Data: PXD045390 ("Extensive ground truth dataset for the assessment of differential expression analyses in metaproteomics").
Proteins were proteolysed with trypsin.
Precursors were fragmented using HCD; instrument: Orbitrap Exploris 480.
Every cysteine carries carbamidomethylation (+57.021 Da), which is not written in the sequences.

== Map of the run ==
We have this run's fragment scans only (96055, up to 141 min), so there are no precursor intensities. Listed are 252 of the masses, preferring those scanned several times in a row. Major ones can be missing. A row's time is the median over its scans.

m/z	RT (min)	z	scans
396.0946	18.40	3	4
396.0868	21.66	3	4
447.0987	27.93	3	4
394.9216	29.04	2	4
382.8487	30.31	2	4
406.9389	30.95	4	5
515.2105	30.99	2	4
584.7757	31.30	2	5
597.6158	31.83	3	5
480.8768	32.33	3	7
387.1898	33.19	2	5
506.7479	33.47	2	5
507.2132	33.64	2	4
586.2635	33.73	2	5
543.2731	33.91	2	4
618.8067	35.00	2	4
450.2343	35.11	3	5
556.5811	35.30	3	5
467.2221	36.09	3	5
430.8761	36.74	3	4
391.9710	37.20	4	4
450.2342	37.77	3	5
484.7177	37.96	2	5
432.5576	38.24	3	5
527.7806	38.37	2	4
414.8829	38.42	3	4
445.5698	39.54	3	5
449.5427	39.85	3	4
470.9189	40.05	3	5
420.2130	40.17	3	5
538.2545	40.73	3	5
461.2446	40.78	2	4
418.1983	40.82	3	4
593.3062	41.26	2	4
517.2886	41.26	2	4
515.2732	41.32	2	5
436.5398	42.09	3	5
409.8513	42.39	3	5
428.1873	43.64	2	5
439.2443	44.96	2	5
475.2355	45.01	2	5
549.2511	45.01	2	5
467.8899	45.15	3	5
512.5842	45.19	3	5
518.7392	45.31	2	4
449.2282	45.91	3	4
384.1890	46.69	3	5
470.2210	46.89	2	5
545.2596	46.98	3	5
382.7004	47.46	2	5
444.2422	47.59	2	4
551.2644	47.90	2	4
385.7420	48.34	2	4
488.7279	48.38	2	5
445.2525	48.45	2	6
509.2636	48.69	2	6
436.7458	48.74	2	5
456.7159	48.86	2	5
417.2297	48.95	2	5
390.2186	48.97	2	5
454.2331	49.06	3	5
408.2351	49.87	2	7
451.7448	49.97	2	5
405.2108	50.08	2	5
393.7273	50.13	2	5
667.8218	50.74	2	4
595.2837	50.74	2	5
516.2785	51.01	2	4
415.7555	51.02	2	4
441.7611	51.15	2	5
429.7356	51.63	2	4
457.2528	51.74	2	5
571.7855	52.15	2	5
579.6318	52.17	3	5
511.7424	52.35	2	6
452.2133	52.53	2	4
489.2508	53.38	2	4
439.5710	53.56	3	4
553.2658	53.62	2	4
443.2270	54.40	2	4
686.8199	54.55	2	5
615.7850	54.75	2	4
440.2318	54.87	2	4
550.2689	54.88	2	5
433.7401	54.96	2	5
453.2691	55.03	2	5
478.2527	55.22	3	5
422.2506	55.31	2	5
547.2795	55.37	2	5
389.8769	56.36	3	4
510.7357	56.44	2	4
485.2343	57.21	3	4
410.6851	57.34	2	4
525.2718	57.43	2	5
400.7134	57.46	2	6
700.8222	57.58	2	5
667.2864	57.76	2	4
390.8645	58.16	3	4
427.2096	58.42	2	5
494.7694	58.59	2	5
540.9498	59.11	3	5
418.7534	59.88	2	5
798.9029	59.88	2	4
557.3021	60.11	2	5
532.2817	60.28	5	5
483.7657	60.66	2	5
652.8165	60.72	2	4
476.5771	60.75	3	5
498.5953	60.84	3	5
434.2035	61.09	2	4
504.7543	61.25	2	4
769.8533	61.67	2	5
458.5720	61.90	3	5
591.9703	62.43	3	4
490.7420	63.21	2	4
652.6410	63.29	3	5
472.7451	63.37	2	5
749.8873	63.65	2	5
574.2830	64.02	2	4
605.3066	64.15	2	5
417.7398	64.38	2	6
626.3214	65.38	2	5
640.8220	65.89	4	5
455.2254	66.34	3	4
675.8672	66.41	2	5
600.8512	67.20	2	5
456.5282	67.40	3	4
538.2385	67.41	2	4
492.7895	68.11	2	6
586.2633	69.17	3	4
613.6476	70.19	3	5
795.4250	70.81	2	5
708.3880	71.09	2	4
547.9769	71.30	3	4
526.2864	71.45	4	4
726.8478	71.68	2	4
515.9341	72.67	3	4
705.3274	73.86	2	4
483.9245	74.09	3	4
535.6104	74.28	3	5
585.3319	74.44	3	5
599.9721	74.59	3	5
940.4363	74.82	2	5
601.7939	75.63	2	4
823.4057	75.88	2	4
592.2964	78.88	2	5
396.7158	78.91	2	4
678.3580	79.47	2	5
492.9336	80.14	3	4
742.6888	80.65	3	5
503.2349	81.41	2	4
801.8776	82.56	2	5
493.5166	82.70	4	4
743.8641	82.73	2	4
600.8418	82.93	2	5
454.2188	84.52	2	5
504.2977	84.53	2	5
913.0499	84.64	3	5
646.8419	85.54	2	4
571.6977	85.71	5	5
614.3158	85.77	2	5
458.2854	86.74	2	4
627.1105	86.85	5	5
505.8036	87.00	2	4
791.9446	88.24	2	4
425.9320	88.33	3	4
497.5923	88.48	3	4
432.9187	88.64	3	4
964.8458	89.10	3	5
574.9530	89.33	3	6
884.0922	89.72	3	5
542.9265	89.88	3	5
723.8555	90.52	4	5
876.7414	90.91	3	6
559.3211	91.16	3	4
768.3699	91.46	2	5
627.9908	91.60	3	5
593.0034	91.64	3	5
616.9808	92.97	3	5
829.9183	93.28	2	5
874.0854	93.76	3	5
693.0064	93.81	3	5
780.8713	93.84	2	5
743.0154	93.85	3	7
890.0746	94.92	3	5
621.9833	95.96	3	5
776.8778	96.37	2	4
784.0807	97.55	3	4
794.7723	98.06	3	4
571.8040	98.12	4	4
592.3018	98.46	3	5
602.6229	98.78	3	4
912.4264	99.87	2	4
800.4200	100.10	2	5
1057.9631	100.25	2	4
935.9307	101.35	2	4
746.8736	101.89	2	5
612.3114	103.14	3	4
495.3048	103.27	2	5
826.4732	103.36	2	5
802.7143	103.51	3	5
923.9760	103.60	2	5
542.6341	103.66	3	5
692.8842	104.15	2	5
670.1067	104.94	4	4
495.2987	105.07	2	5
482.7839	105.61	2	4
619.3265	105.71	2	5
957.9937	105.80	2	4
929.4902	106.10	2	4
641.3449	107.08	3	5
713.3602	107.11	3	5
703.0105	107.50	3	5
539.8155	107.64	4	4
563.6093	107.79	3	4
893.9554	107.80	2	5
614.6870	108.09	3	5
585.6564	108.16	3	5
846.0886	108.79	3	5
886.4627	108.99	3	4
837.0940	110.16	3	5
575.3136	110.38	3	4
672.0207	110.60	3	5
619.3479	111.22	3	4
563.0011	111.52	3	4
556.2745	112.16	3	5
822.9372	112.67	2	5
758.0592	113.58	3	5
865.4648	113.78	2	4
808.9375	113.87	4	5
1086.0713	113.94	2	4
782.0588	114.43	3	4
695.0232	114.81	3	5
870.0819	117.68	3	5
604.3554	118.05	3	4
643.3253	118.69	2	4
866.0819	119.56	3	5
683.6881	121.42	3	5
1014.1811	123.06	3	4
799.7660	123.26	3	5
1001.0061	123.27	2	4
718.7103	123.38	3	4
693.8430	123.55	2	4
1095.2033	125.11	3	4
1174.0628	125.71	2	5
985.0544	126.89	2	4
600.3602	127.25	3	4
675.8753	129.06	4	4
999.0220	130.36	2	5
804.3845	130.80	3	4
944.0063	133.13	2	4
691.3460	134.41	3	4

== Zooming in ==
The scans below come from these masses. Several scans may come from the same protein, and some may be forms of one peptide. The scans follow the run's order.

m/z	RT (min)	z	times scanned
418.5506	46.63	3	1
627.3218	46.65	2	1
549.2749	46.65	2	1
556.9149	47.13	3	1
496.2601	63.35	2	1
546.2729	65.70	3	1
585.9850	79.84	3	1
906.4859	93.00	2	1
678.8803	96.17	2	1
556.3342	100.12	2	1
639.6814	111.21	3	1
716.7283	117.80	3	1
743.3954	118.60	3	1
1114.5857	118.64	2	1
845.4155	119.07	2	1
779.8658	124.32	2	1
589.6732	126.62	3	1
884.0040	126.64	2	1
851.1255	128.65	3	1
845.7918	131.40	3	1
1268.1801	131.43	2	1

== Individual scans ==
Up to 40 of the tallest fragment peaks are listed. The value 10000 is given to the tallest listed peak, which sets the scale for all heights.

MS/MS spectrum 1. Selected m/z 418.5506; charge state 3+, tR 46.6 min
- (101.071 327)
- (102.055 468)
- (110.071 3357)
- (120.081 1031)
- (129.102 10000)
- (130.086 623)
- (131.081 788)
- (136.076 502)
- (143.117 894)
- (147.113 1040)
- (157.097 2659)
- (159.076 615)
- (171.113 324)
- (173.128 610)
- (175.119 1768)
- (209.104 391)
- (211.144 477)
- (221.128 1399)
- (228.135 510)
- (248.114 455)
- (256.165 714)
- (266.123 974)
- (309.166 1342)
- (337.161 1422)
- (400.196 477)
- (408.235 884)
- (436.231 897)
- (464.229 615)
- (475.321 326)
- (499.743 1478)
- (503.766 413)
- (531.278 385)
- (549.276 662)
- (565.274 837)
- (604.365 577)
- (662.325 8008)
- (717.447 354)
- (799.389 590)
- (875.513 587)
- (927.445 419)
Peak identities: 110.071 -> Imm-H | 120.081 -> Imm-F | 129.102 -> a2 | 143.117 -> int VA-CO | 157.097 -> b2 | 171.113 -> int VA | 175.119 -> y1 | 209.104 -> int AH | 228.135 -> int VAG | 256.165 -> b3 | 266.123 -> int GAH | 337.161 -> int AGAH | 400.196 -> y7^2 | 464.229 -> y9^2 | 499.743 -> y10^2 | 549.276 -> y11^2 | 565.274 -> y5 | 662.325 -> y6 | 799.389 -> y7 | 927.445 -> y9
Best candidate: GVVAGAHPGFADR
Estimated confidence: 99%
Source protein: 5-oxoprolinase subunit A (pxpA, Q1MGG8, Rhizobium johnstonii)
Probably mixed in: ASAM[+15.9949]SAIESIKK/3 at m/z 417.89, with 147.113 -> y1 | 159.076 -> b2 | 475.321 -> y4 | 604.365 -> y5 | 717.447 -> y6 | 875.513 -> y8

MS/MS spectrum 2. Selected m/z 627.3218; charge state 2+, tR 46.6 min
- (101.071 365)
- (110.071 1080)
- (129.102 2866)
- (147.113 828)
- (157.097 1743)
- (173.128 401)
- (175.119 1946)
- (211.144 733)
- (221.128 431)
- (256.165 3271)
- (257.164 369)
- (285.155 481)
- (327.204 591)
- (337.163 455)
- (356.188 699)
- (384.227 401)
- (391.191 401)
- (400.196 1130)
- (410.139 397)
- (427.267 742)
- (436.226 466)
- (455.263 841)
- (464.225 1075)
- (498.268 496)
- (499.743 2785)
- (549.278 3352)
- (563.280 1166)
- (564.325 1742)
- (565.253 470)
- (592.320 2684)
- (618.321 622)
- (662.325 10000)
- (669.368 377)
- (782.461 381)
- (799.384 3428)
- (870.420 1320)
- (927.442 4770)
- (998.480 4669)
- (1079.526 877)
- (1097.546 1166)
Same neutral mass as scan 1, in a different charge state and at about the same time. Shared peaks include scan 1's y1, y6, y7, y7^2, y9, y9^2, y10^2 and y11^2.
Peak identities: 110.071 -> Imm-H | 129.102 -> a2 | 157.097 -> b2 | 175.119 -> y1 | 256.165 -> b3 | 327.204 -> b4 | 337.163 -> int AGAH | 384.227 -> b5 | 391.191 -> y7-H2O^2 | 400.196 -> y7^2 | 427.267 -> a6 | 455.263 -> b6 | 464.225 -> y9^2 | 499.743 -> y10^2 | 549.278 -> y11^2 | 564.325 -> a7 | 592.320 -> b7 | 618.321 -> p-H2O^2 | 662.325 -> y6 | 799.384 -> y7 | 870.420 -> y8 | 927.442 -> y9 | 998.480 -> y10 | 1079.526 -> b12 | 1097.546 -> y11
Best candidate: GVVAGAHPGFADR
Estimated confidence: 99%
Source protein: 5-oxoprolinase subunit A (pxpA, Q1MGG8, Rhizobium johnstonii)

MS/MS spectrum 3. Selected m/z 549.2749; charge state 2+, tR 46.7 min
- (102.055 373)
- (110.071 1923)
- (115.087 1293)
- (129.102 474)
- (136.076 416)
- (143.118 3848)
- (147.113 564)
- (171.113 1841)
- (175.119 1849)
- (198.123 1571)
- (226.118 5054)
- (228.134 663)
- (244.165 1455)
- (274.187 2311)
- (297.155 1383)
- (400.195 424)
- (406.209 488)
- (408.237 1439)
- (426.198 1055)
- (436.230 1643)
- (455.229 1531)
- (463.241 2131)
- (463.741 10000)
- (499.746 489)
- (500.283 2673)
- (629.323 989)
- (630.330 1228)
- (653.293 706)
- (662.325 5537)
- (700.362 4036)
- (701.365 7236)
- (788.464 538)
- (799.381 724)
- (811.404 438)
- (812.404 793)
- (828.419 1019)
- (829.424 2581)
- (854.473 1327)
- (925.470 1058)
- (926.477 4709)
Against scan 2, the neutral mass is about 156.09 Da lighter. Shared peaks include scan 2's y1, y6, y7, y7^2 and y10^2. Shifted by that mass: scan 2's b4 to 171.113 (b2 here), b5 to 228.134 (b3 here), b7 to 436.230 (b5 here).
Peak identities: 110.071 -> Imm-H | 143.118 -> a2 | 171.113 -> b2 | 175.119 -> y1 | 228.134 -> b3 | 400.195 -> y7^2 | 408.237 -> a5 | 436.230 -> b5 | 499.746 -> y10^2 | 662.325 -> y6 | 799.381 -> y7
Best candidate: VAGAHPGFADR
Estimated confidence: 99%
Source protein: 5-oxoprolinase subunit A (pxpA, Q1MGG8, Rhizobium johnstonii)

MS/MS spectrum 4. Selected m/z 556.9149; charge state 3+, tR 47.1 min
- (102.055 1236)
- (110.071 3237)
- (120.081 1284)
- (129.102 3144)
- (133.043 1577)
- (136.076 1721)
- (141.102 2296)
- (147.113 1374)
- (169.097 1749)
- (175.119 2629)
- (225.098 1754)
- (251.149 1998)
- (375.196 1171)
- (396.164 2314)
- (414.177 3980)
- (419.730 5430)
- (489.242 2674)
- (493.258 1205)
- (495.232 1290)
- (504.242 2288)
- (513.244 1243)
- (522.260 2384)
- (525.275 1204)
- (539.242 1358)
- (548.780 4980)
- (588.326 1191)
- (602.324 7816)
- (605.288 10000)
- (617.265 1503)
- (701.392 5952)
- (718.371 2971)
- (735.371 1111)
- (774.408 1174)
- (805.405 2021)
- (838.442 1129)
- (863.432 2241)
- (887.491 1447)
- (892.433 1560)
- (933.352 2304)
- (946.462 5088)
Peak identities: 102.055 -> Imm-E | 110.071 -> Imm-H | 120.081 -> Imm-F | 133.043 -> Imm-C(cam) | 175.119 -> y1 | 225.098 -> b2 | 375.196 -> y3 | 504.242 -> y4 | 605.288 -> y5 | 617.265 -> b6 | 718.371 -> y6 | 805.405 -> y7 | 892.433 -> y8 | 933.352 -> b9-H2O
Best candidate: SHFSASCSSITEEAR
Estimated confidence: 80%
Other candidates: SHFSASCSSLTEEAR 15%
Source protein: 4-diphosphocytidyl-2-C-methyl-D-erythritol kinase (ispE, Q1MKS2, Rhizobium johnstonii)

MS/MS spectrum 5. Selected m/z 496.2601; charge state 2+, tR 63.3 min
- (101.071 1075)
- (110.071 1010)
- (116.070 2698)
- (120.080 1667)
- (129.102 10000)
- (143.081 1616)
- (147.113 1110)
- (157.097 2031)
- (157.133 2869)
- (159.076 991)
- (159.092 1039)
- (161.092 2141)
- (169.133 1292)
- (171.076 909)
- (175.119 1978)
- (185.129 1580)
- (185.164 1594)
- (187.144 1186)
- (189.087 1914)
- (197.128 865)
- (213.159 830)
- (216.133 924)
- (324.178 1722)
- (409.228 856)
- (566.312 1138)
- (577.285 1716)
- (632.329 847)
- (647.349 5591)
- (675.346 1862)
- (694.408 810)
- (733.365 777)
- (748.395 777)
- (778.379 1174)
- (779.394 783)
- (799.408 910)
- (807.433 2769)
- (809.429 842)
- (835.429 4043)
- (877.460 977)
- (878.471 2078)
Peak identities: 120.080 -> Imm-F | 129.102 -> a2 | 157.097 -> b2 | 161.092 -> int ST-CO | 171.076 -> int ST-H2O | 175.119 -> y1 | 189.087 -> int ST | 216.133 -> a3 | 324.178 -> y5^2 | 647.349 -> y5 | 748.395 -> y6 | 835.429 -> y7
Best candidate: GVSTPEVFR
Estimated confidence: 90%
Source protein: 4-diphosphocytidyl-2-C-methyl-D-erythritol kinase (ispE, Q1MKS2, Rhizobium johnstonii)

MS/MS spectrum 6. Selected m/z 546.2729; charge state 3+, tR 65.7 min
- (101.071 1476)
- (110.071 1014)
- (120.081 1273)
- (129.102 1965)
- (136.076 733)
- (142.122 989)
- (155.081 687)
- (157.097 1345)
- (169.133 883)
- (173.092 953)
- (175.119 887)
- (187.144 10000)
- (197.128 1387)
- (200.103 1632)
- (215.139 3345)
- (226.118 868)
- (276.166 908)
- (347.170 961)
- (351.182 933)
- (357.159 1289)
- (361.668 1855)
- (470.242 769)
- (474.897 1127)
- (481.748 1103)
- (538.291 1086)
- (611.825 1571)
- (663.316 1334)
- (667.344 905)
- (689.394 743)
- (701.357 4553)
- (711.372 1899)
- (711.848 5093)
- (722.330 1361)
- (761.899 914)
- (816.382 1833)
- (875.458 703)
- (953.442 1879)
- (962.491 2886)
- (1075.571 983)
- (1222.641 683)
Peak identities: 110.071 -> Imm-H | 155.081 -> int PG | 175.119 -> y1 | 187.144 -> a2 | 197.128 -> b2-H2O | 215.139 -> b2 | 226.118 -> int PGA | 351.182 -> y7^2 | 357.159 -> int PGAM | 470.242 -> int PGAMI | 474.897 -> y14^3 | 663.316 -> y13^2 | 701.357 -> y7 | 711.848 -> y14^2 | 816.382 -> y8 | 953.442 -> y9
Best candidate: TLPGAMIHDPAEAASR
Estimated confidence: 90%
Source protein: 5-oxoprolinase subunit A (pxpA, Q1MGG8, Rhizobium johnstonii)

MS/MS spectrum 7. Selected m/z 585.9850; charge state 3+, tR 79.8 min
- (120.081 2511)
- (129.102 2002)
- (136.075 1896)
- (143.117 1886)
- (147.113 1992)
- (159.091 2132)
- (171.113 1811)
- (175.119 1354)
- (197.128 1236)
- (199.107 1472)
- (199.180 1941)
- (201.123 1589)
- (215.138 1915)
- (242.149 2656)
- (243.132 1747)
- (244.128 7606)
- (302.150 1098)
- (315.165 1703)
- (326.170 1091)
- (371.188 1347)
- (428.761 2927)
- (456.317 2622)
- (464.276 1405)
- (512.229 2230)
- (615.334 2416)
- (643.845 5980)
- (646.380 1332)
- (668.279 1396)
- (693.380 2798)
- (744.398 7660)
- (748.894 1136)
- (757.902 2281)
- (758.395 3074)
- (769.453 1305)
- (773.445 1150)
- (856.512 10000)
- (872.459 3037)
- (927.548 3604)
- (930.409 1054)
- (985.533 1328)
Peak identities: 120.081 -> Imm-F | 175.119 -> y1 | 242.149 -> b3 | 302.150 -> int GPF | 371.188 -> b4 | 615.334 -> y10^2 | 643.845 -> y11^2 | 693.380 -> y12^2 | 744.398 -> y6 | 748.894 -> y13-H2O^2 | 757.902 -> y13^2 | 872.459 -> y7 | 985.533 -> y8
Best candidate: AGIEVGPFLQPTKENR
Estimated confidence: 99%
Source protein: 5-oxoprolinase subunit A (pxpA, Q1MGG8, Rhizobium johnstonii)
Probably mixed in: SGVAPISLVAEK/2 at m/z 585.84, with 147.113 -> y1 | 244.128 -> b3 | 315.165 -> b4 | 856.512 -> y8 | 927.548 -> y9

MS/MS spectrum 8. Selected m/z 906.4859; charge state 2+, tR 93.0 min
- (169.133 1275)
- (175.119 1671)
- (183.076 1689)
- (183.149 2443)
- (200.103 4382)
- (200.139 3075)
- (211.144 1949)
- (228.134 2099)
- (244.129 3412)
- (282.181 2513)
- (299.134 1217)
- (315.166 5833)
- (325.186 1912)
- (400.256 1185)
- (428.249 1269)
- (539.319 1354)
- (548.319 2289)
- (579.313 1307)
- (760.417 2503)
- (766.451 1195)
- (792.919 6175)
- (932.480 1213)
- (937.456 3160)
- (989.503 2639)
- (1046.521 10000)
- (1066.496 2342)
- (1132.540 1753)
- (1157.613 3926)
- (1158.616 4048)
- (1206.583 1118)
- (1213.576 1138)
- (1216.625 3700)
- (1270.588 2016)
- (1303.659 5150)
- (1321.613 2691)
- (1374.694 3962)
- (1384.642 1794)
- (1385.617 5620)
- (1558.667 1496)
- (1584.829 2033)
Peak identities: 175.119 -> y1 | 183.149 -> int LP-CO | 200.139 -> a2 | 211.144 -> int LP | 228.134 -> b2 | 282.181 -> int PIA | 325.186 -> b3 | 539.319 -> int PIASGI | 579.313 -> b6-NH3 | 766.451 -> b8 | 792.919 -> y18^2 | 932.480 -> y10 | 989.503 -> y11 | 1046.521 -> y12 | 1216.625 -> y14 | 1303.659 -> y15 | 1374.694 -> y16 | 1584.829 -> y18
Best candidate: NLPIASGIGGGSADAAATLR
Estimated confidence: 90%
Source protein: 4-diphosphocytidyl-2-C-methyl-D-erythritol kinase (ispE, Q1MKS2, Rhizobium johnstonii)
Probably mixed in: SGVAINGFEGGQM[+15.9949]PIYR/2 at m/z 906.44, with 244.129 -> b3 | 315.166 -> b4 | 428.249 -> b5 | 548.319 -> y4 | 937.456 -> y8 | 1066.496 -> y9 | 1270.588 -> y11

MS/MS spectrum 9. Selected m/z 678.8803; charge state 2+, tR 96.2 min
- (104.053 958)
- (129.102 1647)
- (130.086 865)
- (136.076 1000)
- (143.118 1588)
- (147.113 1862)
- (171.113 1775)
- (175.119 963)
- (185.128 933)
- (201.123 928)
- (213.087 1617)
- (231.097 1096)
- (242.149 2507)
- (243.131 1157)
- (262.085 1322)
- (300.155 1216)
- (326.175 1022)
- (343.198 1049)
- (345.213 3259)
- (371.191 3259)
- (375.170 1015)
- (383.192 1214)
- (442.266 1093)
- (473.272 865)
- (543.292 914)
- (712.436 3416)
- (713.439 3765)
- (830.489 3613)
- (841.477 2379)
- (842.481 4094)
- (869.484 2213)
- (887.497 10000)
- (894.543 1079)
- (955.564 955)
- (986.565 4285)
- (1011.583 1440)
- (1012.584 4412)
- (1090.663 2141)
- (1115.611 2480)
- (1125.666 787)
Against scan 7, the neutral mass is about 399.19 Da lighter. Recurring here: scan 7's b3 and b4. Moved by the same mass: scan 7's y6 to 345.213 (y3 here), y7 to 473.272 (y4 here).
Peak identities: 129.102 -> y1-H2O | 130.086 -> y1-NH3 | 143.118 -> int GI-CO | 147.113 -> y1 | 171.113 -> int GI | 242.149 -> b3 | 243.131 -> int IE | 300.155 -> int GIE | 343.198 -> a4 | 345.213 -> y3 | 371.191 -> b4 | 383.192 -> int EVGP | 473.272 -> y4 | 869.484 -> y8-H2O | 887.497 -> y8 | 986.565 -> y9 | 1115.611 -> y10
Best candidate: AGIEVGPFLQPTK
Estimated confidence: 99%
Source protein: 5-oxoprolinase subunit A (pxpA, Q1MGG8, Rhizobium johnstonii)

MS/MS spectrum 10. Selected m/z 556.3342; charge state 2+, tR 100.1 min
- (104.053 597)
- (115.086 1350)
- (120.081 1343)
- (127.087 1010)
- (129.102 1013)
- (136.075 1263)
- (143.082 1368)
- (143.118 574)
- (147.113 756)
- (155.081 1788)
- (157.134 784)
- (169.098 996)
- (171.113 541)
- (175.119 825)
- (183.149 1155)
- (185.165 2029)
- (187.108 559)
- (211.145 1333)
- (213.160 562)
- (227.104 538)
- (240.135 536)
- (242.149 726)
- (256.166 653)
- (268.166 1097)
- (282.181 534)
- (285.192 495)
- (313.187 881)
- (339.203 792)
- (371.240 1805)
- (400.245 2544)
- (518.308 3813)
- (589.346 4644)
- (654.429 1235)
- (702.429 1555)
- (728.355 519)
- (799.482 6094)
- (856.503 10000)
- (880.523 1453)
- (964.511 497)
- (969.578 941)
Peak identities: 115.086 -> a2 | 120.081 -> Imm-F | 127.087 -> int GP-CO | 143.082 -> b2 | 143.118 -> int IG-CO | 155.081 -> int GP | 171.113 -> int IG | 175.119 -> y1 | 183.149 -> int PL-CO | 211.145 -> int PL | 242.149 -> int AIG | 256.166 -> b3 | 268.166 -> int IGP | 282.181 -> int PLA | 285.192 -> a4 | 313.187 -> b4 | 339.203 -> int AIGP | 371.240 -> y3 | 400.245 -> y7^2 | 518.308 -> y4 | 589.346 -> y5 | 702.429 -> y6 | 799.482 -> y7 | 856.503 -> y8 | 969.578 -> y9
Best candidate: AAIGPLAFPVR
Estimated confidence: 99%
Source protein: 4-diphosphocytidyl-2-C-methyl-D-erythritol kinase (ispE, Q1MKS2, Rhizobium johnstonii)

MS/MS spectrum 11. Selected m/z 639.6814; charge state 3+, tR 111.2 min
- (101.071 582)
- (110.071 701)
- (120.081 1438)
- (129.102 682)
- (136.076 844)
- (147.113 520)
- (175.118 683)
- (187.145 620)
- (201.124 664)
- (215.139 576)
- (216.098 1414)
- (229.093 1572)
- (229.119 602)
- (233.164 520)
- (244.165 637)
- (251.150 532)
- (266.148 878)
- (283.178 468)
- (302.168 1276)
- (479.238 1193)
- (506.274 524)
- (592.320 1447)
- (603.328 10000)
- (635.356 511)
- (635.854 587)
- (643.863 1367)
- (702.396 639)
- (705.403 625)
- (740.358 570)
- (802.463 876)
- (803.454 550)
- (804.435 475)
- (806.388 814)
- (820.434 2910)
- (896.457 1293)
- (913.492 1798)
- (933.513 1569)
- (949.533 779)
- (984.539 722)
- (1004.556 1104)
Peak identities: none made
Best candidate: unidentified

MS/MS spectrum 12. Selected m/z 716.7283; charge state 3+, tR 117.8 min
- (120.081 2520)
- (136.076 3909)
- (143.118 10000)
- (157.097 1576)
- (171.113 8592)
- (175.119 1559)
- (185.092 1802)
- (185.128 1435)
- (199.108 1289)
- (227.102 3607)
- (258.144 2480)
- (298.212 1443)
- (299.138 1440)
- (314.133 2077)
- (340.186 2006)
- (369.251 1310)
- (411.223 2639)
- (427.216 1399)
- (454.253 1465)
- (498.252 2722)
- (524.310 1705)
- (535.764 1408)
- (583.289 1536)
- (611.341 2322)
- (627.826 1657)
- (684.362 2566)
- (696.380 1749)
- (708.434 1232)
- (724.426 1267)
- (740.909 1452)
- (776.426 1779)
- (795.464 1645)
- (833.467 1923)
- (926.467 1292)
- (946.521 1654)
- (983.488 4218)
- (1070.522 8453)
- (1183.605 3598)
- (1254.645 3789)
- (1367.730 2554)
Peak identities: 143.118 -> a2 | 157.097 -> int SP-CO | 171.113 -> b2 | 175.119 -> y1 | 185.092 -> int SP | 185.128 -> int LA | 199.108 -> int PE-CO | 227.102 -> int PE | 258.144 -> b3 | 298.212 -> int LAI | 314.133 -> int SPE | 340.186 -> int PEL | 369.251 -> int AILA | 411.223 -> int PELA | 427.216 -> int SPEL | 454.253 -> y4 | 524.310 -> int PELAI | 535.764 -> y10^2 | 583.289 -> y5 | 627.826 -> y12^2 | 684.362 -> y13^2 | 696.380 -> y6 | 740.909 -> y14^2 | 776.426 -> y15^2 | 926.467 -> y8 | 983.488 -> y9 | 1070.522 -> y10 | 1183.605 -> y11 | 1254.645 -> y12 | 1367.730 -> y13
Best candidate: AVSPELAILAISGTELEHAAR
Estimated confidence: 99%
Source protein: 5-oxoprolinase subunit A (pxpA, Q1MGG8, Rhizobium johnstonii)

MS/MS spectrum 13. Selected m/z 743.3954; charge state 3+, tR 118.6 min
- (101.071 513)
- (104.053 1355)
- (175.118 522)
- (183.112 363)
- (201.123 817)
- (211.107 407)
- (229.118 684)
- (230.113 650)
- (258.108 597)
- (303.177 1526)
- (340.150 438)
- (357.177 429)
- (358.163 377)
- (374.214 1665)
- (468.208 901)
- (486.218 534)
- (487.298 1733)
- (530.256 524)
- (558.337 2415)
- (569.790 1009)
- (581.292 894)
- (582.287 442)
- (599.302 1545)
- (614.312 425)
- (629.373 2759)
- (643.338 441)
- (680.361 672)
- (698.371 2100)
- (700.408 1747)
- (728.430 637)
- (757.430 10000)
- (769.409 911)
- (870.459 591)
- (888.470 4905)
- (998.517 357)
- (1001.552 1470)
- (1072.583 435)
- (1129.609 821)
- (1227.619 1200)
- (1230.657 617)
Peak identities: 101.071 -> Imm-Q | 104.053 -> Imm-M | 175.118 -> y1 | 201.123 -> a2 | 211.107 -> b2-H2O | 229.118 -> b2 | 230.113 -> int TQ | 258.108 -> int EQ | 303.177 -> y3 | 340.150 -> b3-H2O | 357.177 -> int VEQ | 358.163 -> b3 | 374.214 -> y4 | 468.208 -> b4-H2O | 486.218 -> b4 | 487.298 -> y5 | 558.337 -> y6 | 581.292 -> b5-H2O | 599.302 -> b5 | 629.373 -> y7 | 680.361 -> b6-H2O | 698.371 -> b6 | 700.408 -> y8 | 757.430 -> y9 | 769.409 -> b7 | 870.459 -> b8 | 888.470 -> y10 | 998.517 -> b9 | 1001.552 -> y11 | 1072.583 -> y12 | 1129.609 -> y13 | 1227.619 -> b12 | 1230.657 -> y14
Best candidate: EVEQLVATQTGALMGAAALAGAR
Estimated confidence: 99%
Source protein: 5-oxoprolinase subunit A (pxpA, Q1MGG8, Rhizobium johnstonii)

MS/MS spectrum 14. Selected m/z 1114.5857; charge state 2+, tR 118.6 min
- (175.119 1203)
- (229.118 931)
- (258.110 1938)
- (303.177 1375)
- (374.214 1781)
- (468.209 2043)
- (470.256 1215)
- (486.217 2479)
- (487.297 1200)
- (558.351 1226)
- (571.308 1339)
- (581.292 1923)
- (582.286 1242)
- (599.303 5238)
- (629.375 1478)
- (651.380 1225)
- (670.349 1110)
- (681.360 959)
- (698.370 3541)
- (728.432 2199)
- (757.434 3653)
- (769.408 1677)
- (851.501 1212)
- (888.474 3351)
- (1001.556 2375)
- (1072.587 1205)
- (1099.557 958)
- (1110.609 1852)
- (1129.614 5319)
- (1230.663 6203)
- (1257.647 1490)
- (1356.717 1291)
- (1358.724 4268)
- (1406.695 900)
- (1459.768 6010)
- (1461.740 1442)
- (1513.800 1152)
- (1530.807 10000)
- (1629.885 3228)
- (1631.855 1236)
The same neutral mass as scan 13, at another charge and at about the same time. Shared peaks include scan 13's y5, y7, y9, y10, y11, y12, y13 and y14.
Peak identities: 175.119 -> y1 | 229.118 -> b2 | 258.110 -> int EQ | 303.177 -> y3 | 374.214 -> y4 | 468.209 -> b4-H2O | 486.217 -> b4 | 487.297 -> y5 | 571.308 -> a5 | 581.292 -> b5-H2O | 599.303 -> b5 | 629.375 -> y7 | 698.370 -> b6 | 757.434 -> y9 | 769.408 -> b7 | 888.474 -> y10 | 1001.556 -> y11 | 1072.587 -> y12 | 1099.557 -> b10 | 1129.614 -> y13 | 1230.663 -> y14 | 1358.724 -> y15 | 1459.768 -> y16 | 1530.807 -> y17 | 1629.885 -> y18
Best candidate: EVEQLVATQTGALMGAAALAGAR
Estimated confidence: 99%
Source protein: 5-oxoprolinase subunit A (pxpA, Q1MGG8, Rhizobium johnstonii)

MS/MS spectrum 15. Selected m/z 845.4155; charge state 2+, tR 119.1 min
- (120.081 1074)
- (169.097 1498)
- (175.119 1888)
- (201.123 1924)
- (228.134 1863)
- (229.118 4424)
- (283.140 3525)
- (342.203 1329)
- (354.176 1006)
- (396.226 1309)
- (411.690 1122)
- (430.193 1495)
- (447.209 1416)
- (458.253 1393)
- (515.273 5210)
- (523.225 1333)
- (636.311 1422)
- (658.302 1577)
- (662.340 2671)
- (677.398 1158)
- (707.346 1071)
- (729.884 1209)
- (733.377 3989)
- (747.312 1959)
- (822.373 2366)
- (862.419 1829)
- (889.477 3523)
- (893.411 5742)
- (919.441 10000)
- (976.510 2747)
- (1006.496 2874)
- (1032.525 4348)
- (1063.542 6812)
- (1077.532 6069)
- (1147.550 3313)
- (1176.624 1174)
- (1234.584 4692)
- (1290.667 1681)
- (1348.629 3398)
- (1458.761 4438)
Peak identities: 120.081 -> Imm-F | 175.119 -> y1 | 201.123 -> a2 | 228.134 -> int LN | 229.118 -> b2 | 342.203 -> b3 | 430.193 -> int DLNS | 458.253 -> y3 | 515.273 -> y4 | 658.302 -> b6 | 662.340 -> y5 | 733.377 -> y6 | 862.419 -> y7 | 919.441 -> y8 | 1032.525 -> y9 | 1147.550 -> y10 | 1234.584 -> y11 | 1348.629 -> y12
Best candidate: IDLNSDLGEAFGPWR
Estimated confidence: 99%
Source protein: 5-oxoprolinase subunit A (pxpA, Q1MGG8, Rhizobium johnstonii)
Probably mixed in: HDAQALADALAPANLSSPDILFER/3 at m/z 845.77, with 523.225 -> b5 | 636.311 -> b6 | 677.398 -> y5 | 707.346 -> b7 | 822.373 -> b8 | 889.477 -> y7 | 893.411 -> b9 | 976.510 -> y8 | 1006.496 -> b10 | 1063.542 -> y9 | 1077.532 -> b11 | 1176.624 -> y10 | 1290.667 -> y11 | 1458.761 -> y13

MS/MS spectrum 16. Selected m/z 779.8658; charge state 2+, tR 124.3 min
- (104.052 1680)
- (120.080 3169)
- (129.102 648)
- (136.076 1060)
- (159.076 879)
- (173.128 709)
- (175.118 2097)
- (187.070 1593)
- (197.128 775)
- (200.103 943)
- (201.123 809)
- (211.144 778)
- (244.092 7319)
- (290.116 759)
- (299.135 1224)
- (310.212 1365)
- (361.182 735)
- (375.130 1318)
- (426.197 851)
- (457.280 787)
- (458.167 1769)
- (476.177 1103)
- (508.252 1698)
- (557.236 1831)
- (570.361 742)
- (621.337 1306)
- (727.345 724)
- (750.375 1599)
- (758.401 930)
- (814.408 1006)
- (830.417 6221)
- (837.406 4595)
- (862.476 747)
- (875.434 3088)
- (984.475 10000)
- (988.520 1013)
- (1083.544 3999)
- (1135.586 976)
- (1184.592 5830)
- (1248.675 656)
Peak identities: 104.052 -> Imm-M | 120.080 -> Imm-F | 159.076 -> a2 | 173.128 -> int TV-CO | 175.118 -> y1 | 187.070 -> b2 | 201.123 -> int TV | 244.092 -> b3 | 290.116 -> int GMT | 361.182 -> y3 | 375.130 -> b4 | 458.167 -> b5-H2O | 476.177 -> b5 | 508.252 -> y4 | 557.236 -> b6-H2O | 621.337 -> y5 | 750.375 -> y6 | 837.406 -> y7 | 984.475 -> y8 | 1083.544 -> y9 | 1184.592 -> y10
Best candidate: DAGMTVFSEIFADR
Estimated confidence: 99%
Source protein: 5-oxoprolinase subunit A (pxpA, Q1MGG8, Rhizobium johnstonii)
Probably mixed in: IPVLFLPGDVFANR/2 at m/z 779.45, with 211.144 -> b2 | 310.212 -> b3 | 570.361 -> b5 | 875.434 -> y8 | 988.520 -> y9 | 1135.586 -> y10 | 1248.675 -> y11

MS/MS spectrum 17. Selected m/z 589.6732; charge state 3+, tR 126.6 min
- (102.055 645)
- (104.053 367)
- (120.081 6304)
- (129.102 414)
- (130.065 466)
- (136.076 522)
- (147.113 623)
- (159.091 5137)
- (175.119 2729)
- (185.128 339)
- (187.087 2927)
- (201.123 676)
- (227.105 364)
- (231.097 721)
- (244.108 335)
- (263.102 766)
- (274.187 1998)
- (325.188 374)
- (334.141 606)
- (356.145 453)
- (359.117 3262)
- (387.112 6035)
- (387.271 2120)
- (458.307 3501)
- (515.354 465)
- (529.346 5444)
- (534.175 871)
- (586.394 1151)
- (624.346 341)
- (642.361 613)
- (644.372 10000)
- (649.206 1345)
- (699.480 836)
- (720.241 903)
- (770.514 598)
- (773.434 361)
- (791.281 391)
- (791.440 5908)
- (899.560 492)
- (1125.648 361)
Peak identities: 102.055 -> Imm-E | 129.102 -> y1-H2O | 147.113 -> y1 | 159.091 -> Imm-W | 515.354 -> y5 | 586.394 -> y6 | 624.346 -> b6-H2O | 642.361 -> b6 | 699.480 -> y7 | 770.514 -> y8 | 899.560 -> y9 | 1125.648 -> y11
Best candidate: LWGATLPEEALAALALK
Estimated confidence: 90%
Source protein: 4-diphosphocytidyl-2-C-methyl-D-erythritol kinase (ispE, Q1MKS2, Rhizobium johnstonii)

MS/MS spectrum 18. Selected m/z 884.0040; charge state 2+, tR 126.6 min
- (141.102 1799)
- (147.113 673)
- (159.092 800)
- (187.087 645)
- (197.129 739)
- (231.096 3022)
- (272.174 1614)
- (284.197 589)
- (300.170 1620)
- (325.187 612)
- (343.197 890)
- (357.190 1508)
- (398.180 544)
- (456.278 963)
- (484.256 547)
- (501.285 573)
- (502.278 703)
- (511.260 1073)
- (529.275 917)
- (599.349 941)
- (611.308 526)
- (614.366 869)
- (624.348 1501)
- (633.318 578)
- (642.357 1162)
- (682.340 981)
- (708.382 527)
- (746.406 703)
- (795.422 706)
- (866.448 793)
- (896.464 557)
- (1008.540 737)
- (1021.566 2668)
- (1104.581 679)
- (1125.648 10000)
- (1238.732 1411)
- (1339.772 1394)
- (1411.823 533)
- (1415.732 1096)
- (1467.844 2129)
The same neutral mass as scan 17, in a different charge state and at about the same time. Shared peaks include scan 17's b6, y1 and y11.
Peak identities: 147.113 -> y1 | 159.092 -> Imm-W | 272.174 -> a2 | 300.170 -> b2 | 343.197 -> int GATL | 357.190 -> b3 | 511.260 -> b5-H2O | 529.275 -> b5 | 614.366 -> a6 | 624.348 -> b6-H2O | 642.357 -> b6 | 1125.648 -> y11 | 1238.732 -> y12 | 1339.772 -> y13 | 1467.844 -> y15
Best candidate: LWGATLPEEALAALALK
Estimated confidence: 90%
Source protein: 4-diphosphocytidyl-2-C-methyl-D-erythritol kinase (ispE, Q1MKS2, Rhizobium johnstonii)
Probably mixed in: DTAGDDALYVLMPMRV/2 at m/z 883.93, with 502.278 -> y4 | 633.318 -> y5 | 746.406 -> y6 | 1008.540 -> y8

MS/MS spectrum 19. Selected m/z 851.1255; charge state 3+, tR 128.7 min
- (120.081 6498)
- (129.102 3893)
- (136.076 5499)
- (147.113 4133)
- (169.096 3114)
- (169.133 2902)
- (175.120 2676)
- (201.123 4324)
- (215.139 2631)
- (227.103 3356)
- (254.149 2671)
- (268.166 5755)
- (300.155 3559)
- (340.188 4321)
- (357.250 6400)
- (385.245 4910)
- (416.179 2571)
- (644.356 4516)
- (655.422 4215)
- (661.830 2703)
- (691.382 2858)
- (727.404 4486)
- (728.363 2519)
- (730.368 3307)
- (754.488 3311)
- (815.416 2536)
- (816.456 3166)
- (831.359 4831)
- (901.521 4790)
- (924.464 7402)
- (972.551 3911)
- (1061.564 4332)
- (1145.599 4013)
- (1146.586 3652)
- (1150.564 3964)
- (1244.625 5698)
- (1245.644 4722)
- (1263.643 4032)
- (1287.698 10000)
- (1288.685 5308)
Peak identities: 120.081 -> Imm-F | 129.102 -> y1-H2O | 147.113 -> y1 | 169.096 -> int PA | 227.103 -> int EP | 300.155 -> int IGE | 340.188 -> int LEP | 357.250 -> y3 | 644.356 -> y12^2 | 655.422 -> y6 | 754.488 -> y7 | 901.521 -> y8 | 924.464 -> b9 | 972.551 -> y9 | 1150.564 -> b11 | 1245.644 -> b12-H2O | 1263.643 -> b12 | 1287.698 -> y12
Best candidate: GIGEELEPVPELPAFAM[+15.9949]VLANPLK with an M+1 precursor
Estimated confidence: 90%
Source protein: 4-diphosphocytidyl-2-C-methyl-D-erythritol kinase (ispE, Q1MKS2, Rhizobium johnstonii)

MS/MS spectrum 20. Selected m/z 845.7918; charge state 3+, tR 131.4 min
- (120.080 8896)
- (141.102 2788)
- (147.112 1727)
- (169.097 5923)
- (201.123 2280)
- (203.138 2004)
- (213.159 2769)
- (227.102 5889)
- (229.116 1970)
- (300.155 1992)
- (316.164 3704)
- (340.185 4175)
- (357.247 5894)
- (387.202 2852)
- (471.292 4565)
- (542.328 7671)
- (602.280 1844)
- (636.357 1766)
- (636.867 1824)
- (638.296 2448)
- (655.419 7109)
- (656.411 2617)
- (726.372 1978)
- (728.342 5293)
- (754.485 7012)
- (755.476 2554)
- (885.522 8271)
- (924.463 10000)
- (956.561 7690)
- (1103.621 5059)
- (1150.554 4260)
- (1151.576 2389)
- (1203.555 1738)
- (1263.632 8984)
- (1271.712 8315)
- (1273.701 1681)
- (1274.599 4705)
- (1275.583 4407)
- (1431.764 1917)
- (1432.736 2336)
Peak identities: 120.080 -> Imm-F | 141.102 -> int PA-CO | 147.112 -> y1 | 169.097 -> int PA | 213.159 -> int VL | 227.102 -> int EP | 300.155 -> int IGE | 316.164 -> int PAF | 340.185 -> int LEP | 357.247 -> y3 | 387.202 -> int PAFA | 471.292 -> y4 | 542.328 -> y5 | 636.357 -> y12^2 | 655.419 -> y6 | 728.342 -> b7 | 754.485 -> y7 | 885.522 -> y8 | 924.463 -> b9 | 956.561 -> y9 | 1103.621 -> y10 | 1150.554 -> b11 | 1263.632 -> b12 | 1271.712 -> y12
Best candidate: GIGEELEPVPELPAFAMVLANPLK with an M+1 precursor
Estimated confidence: 99%
Source protein: 4-diphosphocytidyl-2-C-methyl-D-erythritol kinase (ispE, Q1MKS2, Rhizobium johnstonii)

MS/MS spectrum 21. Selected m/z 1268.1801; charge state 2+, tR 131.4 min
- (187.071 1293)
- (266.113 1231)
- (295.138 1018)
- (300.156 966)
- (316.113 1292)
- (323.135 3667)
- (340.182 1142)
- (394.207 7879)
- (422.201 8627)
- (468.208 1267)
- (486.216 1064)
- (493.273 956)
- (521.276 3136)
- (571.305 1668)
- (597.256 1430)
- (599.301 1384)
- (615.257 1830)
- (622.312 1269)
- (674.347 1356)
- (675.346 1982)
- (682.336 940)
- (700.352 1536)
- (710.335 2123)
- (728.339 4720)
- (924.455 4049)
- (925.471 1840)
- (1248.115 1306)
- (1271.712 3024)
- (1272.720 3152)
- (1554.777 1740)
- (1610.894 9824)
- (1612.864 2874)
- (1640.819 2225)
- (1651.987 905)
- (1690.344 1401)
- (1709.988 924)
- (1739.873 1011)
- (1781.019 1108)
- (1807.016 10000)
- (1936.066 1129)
Peak identities: 300.156 -> int IGE | 316.113 -> int GEE | 340.182 -> int LEP | 468.208 -> b5-H2O | 486.216 -> b5 | 571.305 -> a6 | 599.301 -> b6 | 700.352 -> a7 | 710.335 -> b7-H2O | 728.339 -> b7 | 924.455 -> b9 | 1271.712 -> y12 | 1272.720 -> y12+i | 1610.894 -> y15 | 1709.988 -> y16 | 1807.016 -> y17 | 1936.066 -> y18
Best candidate: GIGEELEPVPELPAFAMVLANPLK with an M+1 precursor
Estimated confidence: 90%
Source protein: 4-diphosphocytidyl-2-C-methyl-D-erythritol kinase (ispE, Q1MKS2, Rhizobium johnstonii)

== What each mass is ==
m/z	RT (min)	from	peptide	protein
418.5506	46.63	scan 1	GVVAGAHPGFADR	pxpA
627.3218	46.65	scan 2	GVVAGAHPGFADR	pxpA
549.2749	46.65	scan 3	VAGAHPGFADR	pxpA
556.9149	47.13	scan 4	SHFSASCSSITEEAR (I or L uncertain)	ispE
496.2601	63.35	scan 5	GVSTPEVFR	ispE
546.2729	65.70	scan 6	TLPGAMIHDPAEAASR	pxpA
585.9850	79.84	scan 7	AGIEVGPFLQPTKENR	pxpA
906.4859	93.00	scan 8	NLPIASGIGGGSADAAATLR	ispE
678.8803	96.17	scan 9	AGIEVGPFLQPTK	pxpA
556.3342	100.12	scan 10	AAIGPLAFPVR	ispE
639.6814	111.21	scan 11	unlabelled	-
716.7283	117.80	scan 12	AVSPELAILAISGTELEHAAR	pxpA
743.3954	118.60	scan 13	EVEQLVATQTGALMGAAALAGAR	pxpA
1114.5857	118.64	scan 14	EVEQLVATQTGALMGAAALAGAR	pxpA
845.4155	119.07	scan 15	IDLNSDLGEAFGPWR	pxpA
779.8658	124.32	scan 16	DAGMTVFSEIFADR	pxpA
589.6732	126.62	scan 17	LWGATLPEEALAALALK	ispE
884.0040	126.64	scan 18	LWGATLPEEALAALALK	ispE
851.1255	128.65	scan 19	GIGEELEPVPELPAFAM[+15.9949]VLANPLK with an M+1 precursor	ispE
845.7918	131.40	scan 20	GIGEELEPVPELPAFAMVLANPLK with an M+1 precursor	ispE
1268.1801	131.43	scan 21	GIGEELEPVPELPAFAMVLANPLK with an M+1 precursor	ispE

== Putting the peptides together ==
- Scans 1, 2, 3, 6, 7, 9, 12, 13, 14, 15 and 16: 9 peptides of 5-oxoprolinase subunit A (pxpA, Q1MGG8, Rhizobium johnstonii). These scans cover residues 4-18, 57-69, 83-105, 135-169, 181-196 and 244-259 of its 259 residues.
- Scans 4, 5, 8, 10, 17, 18, 19, 20 and 21: 6 peptides of 4-diphosphocytidyl-2-C-methyl-D-erythritol kinase (ispE, Q1MKS2, Rhizobium johnstonii). These scans cover residues 8-22, 93-103, 109-128, 133-149 and 167-199 of its 303 residues.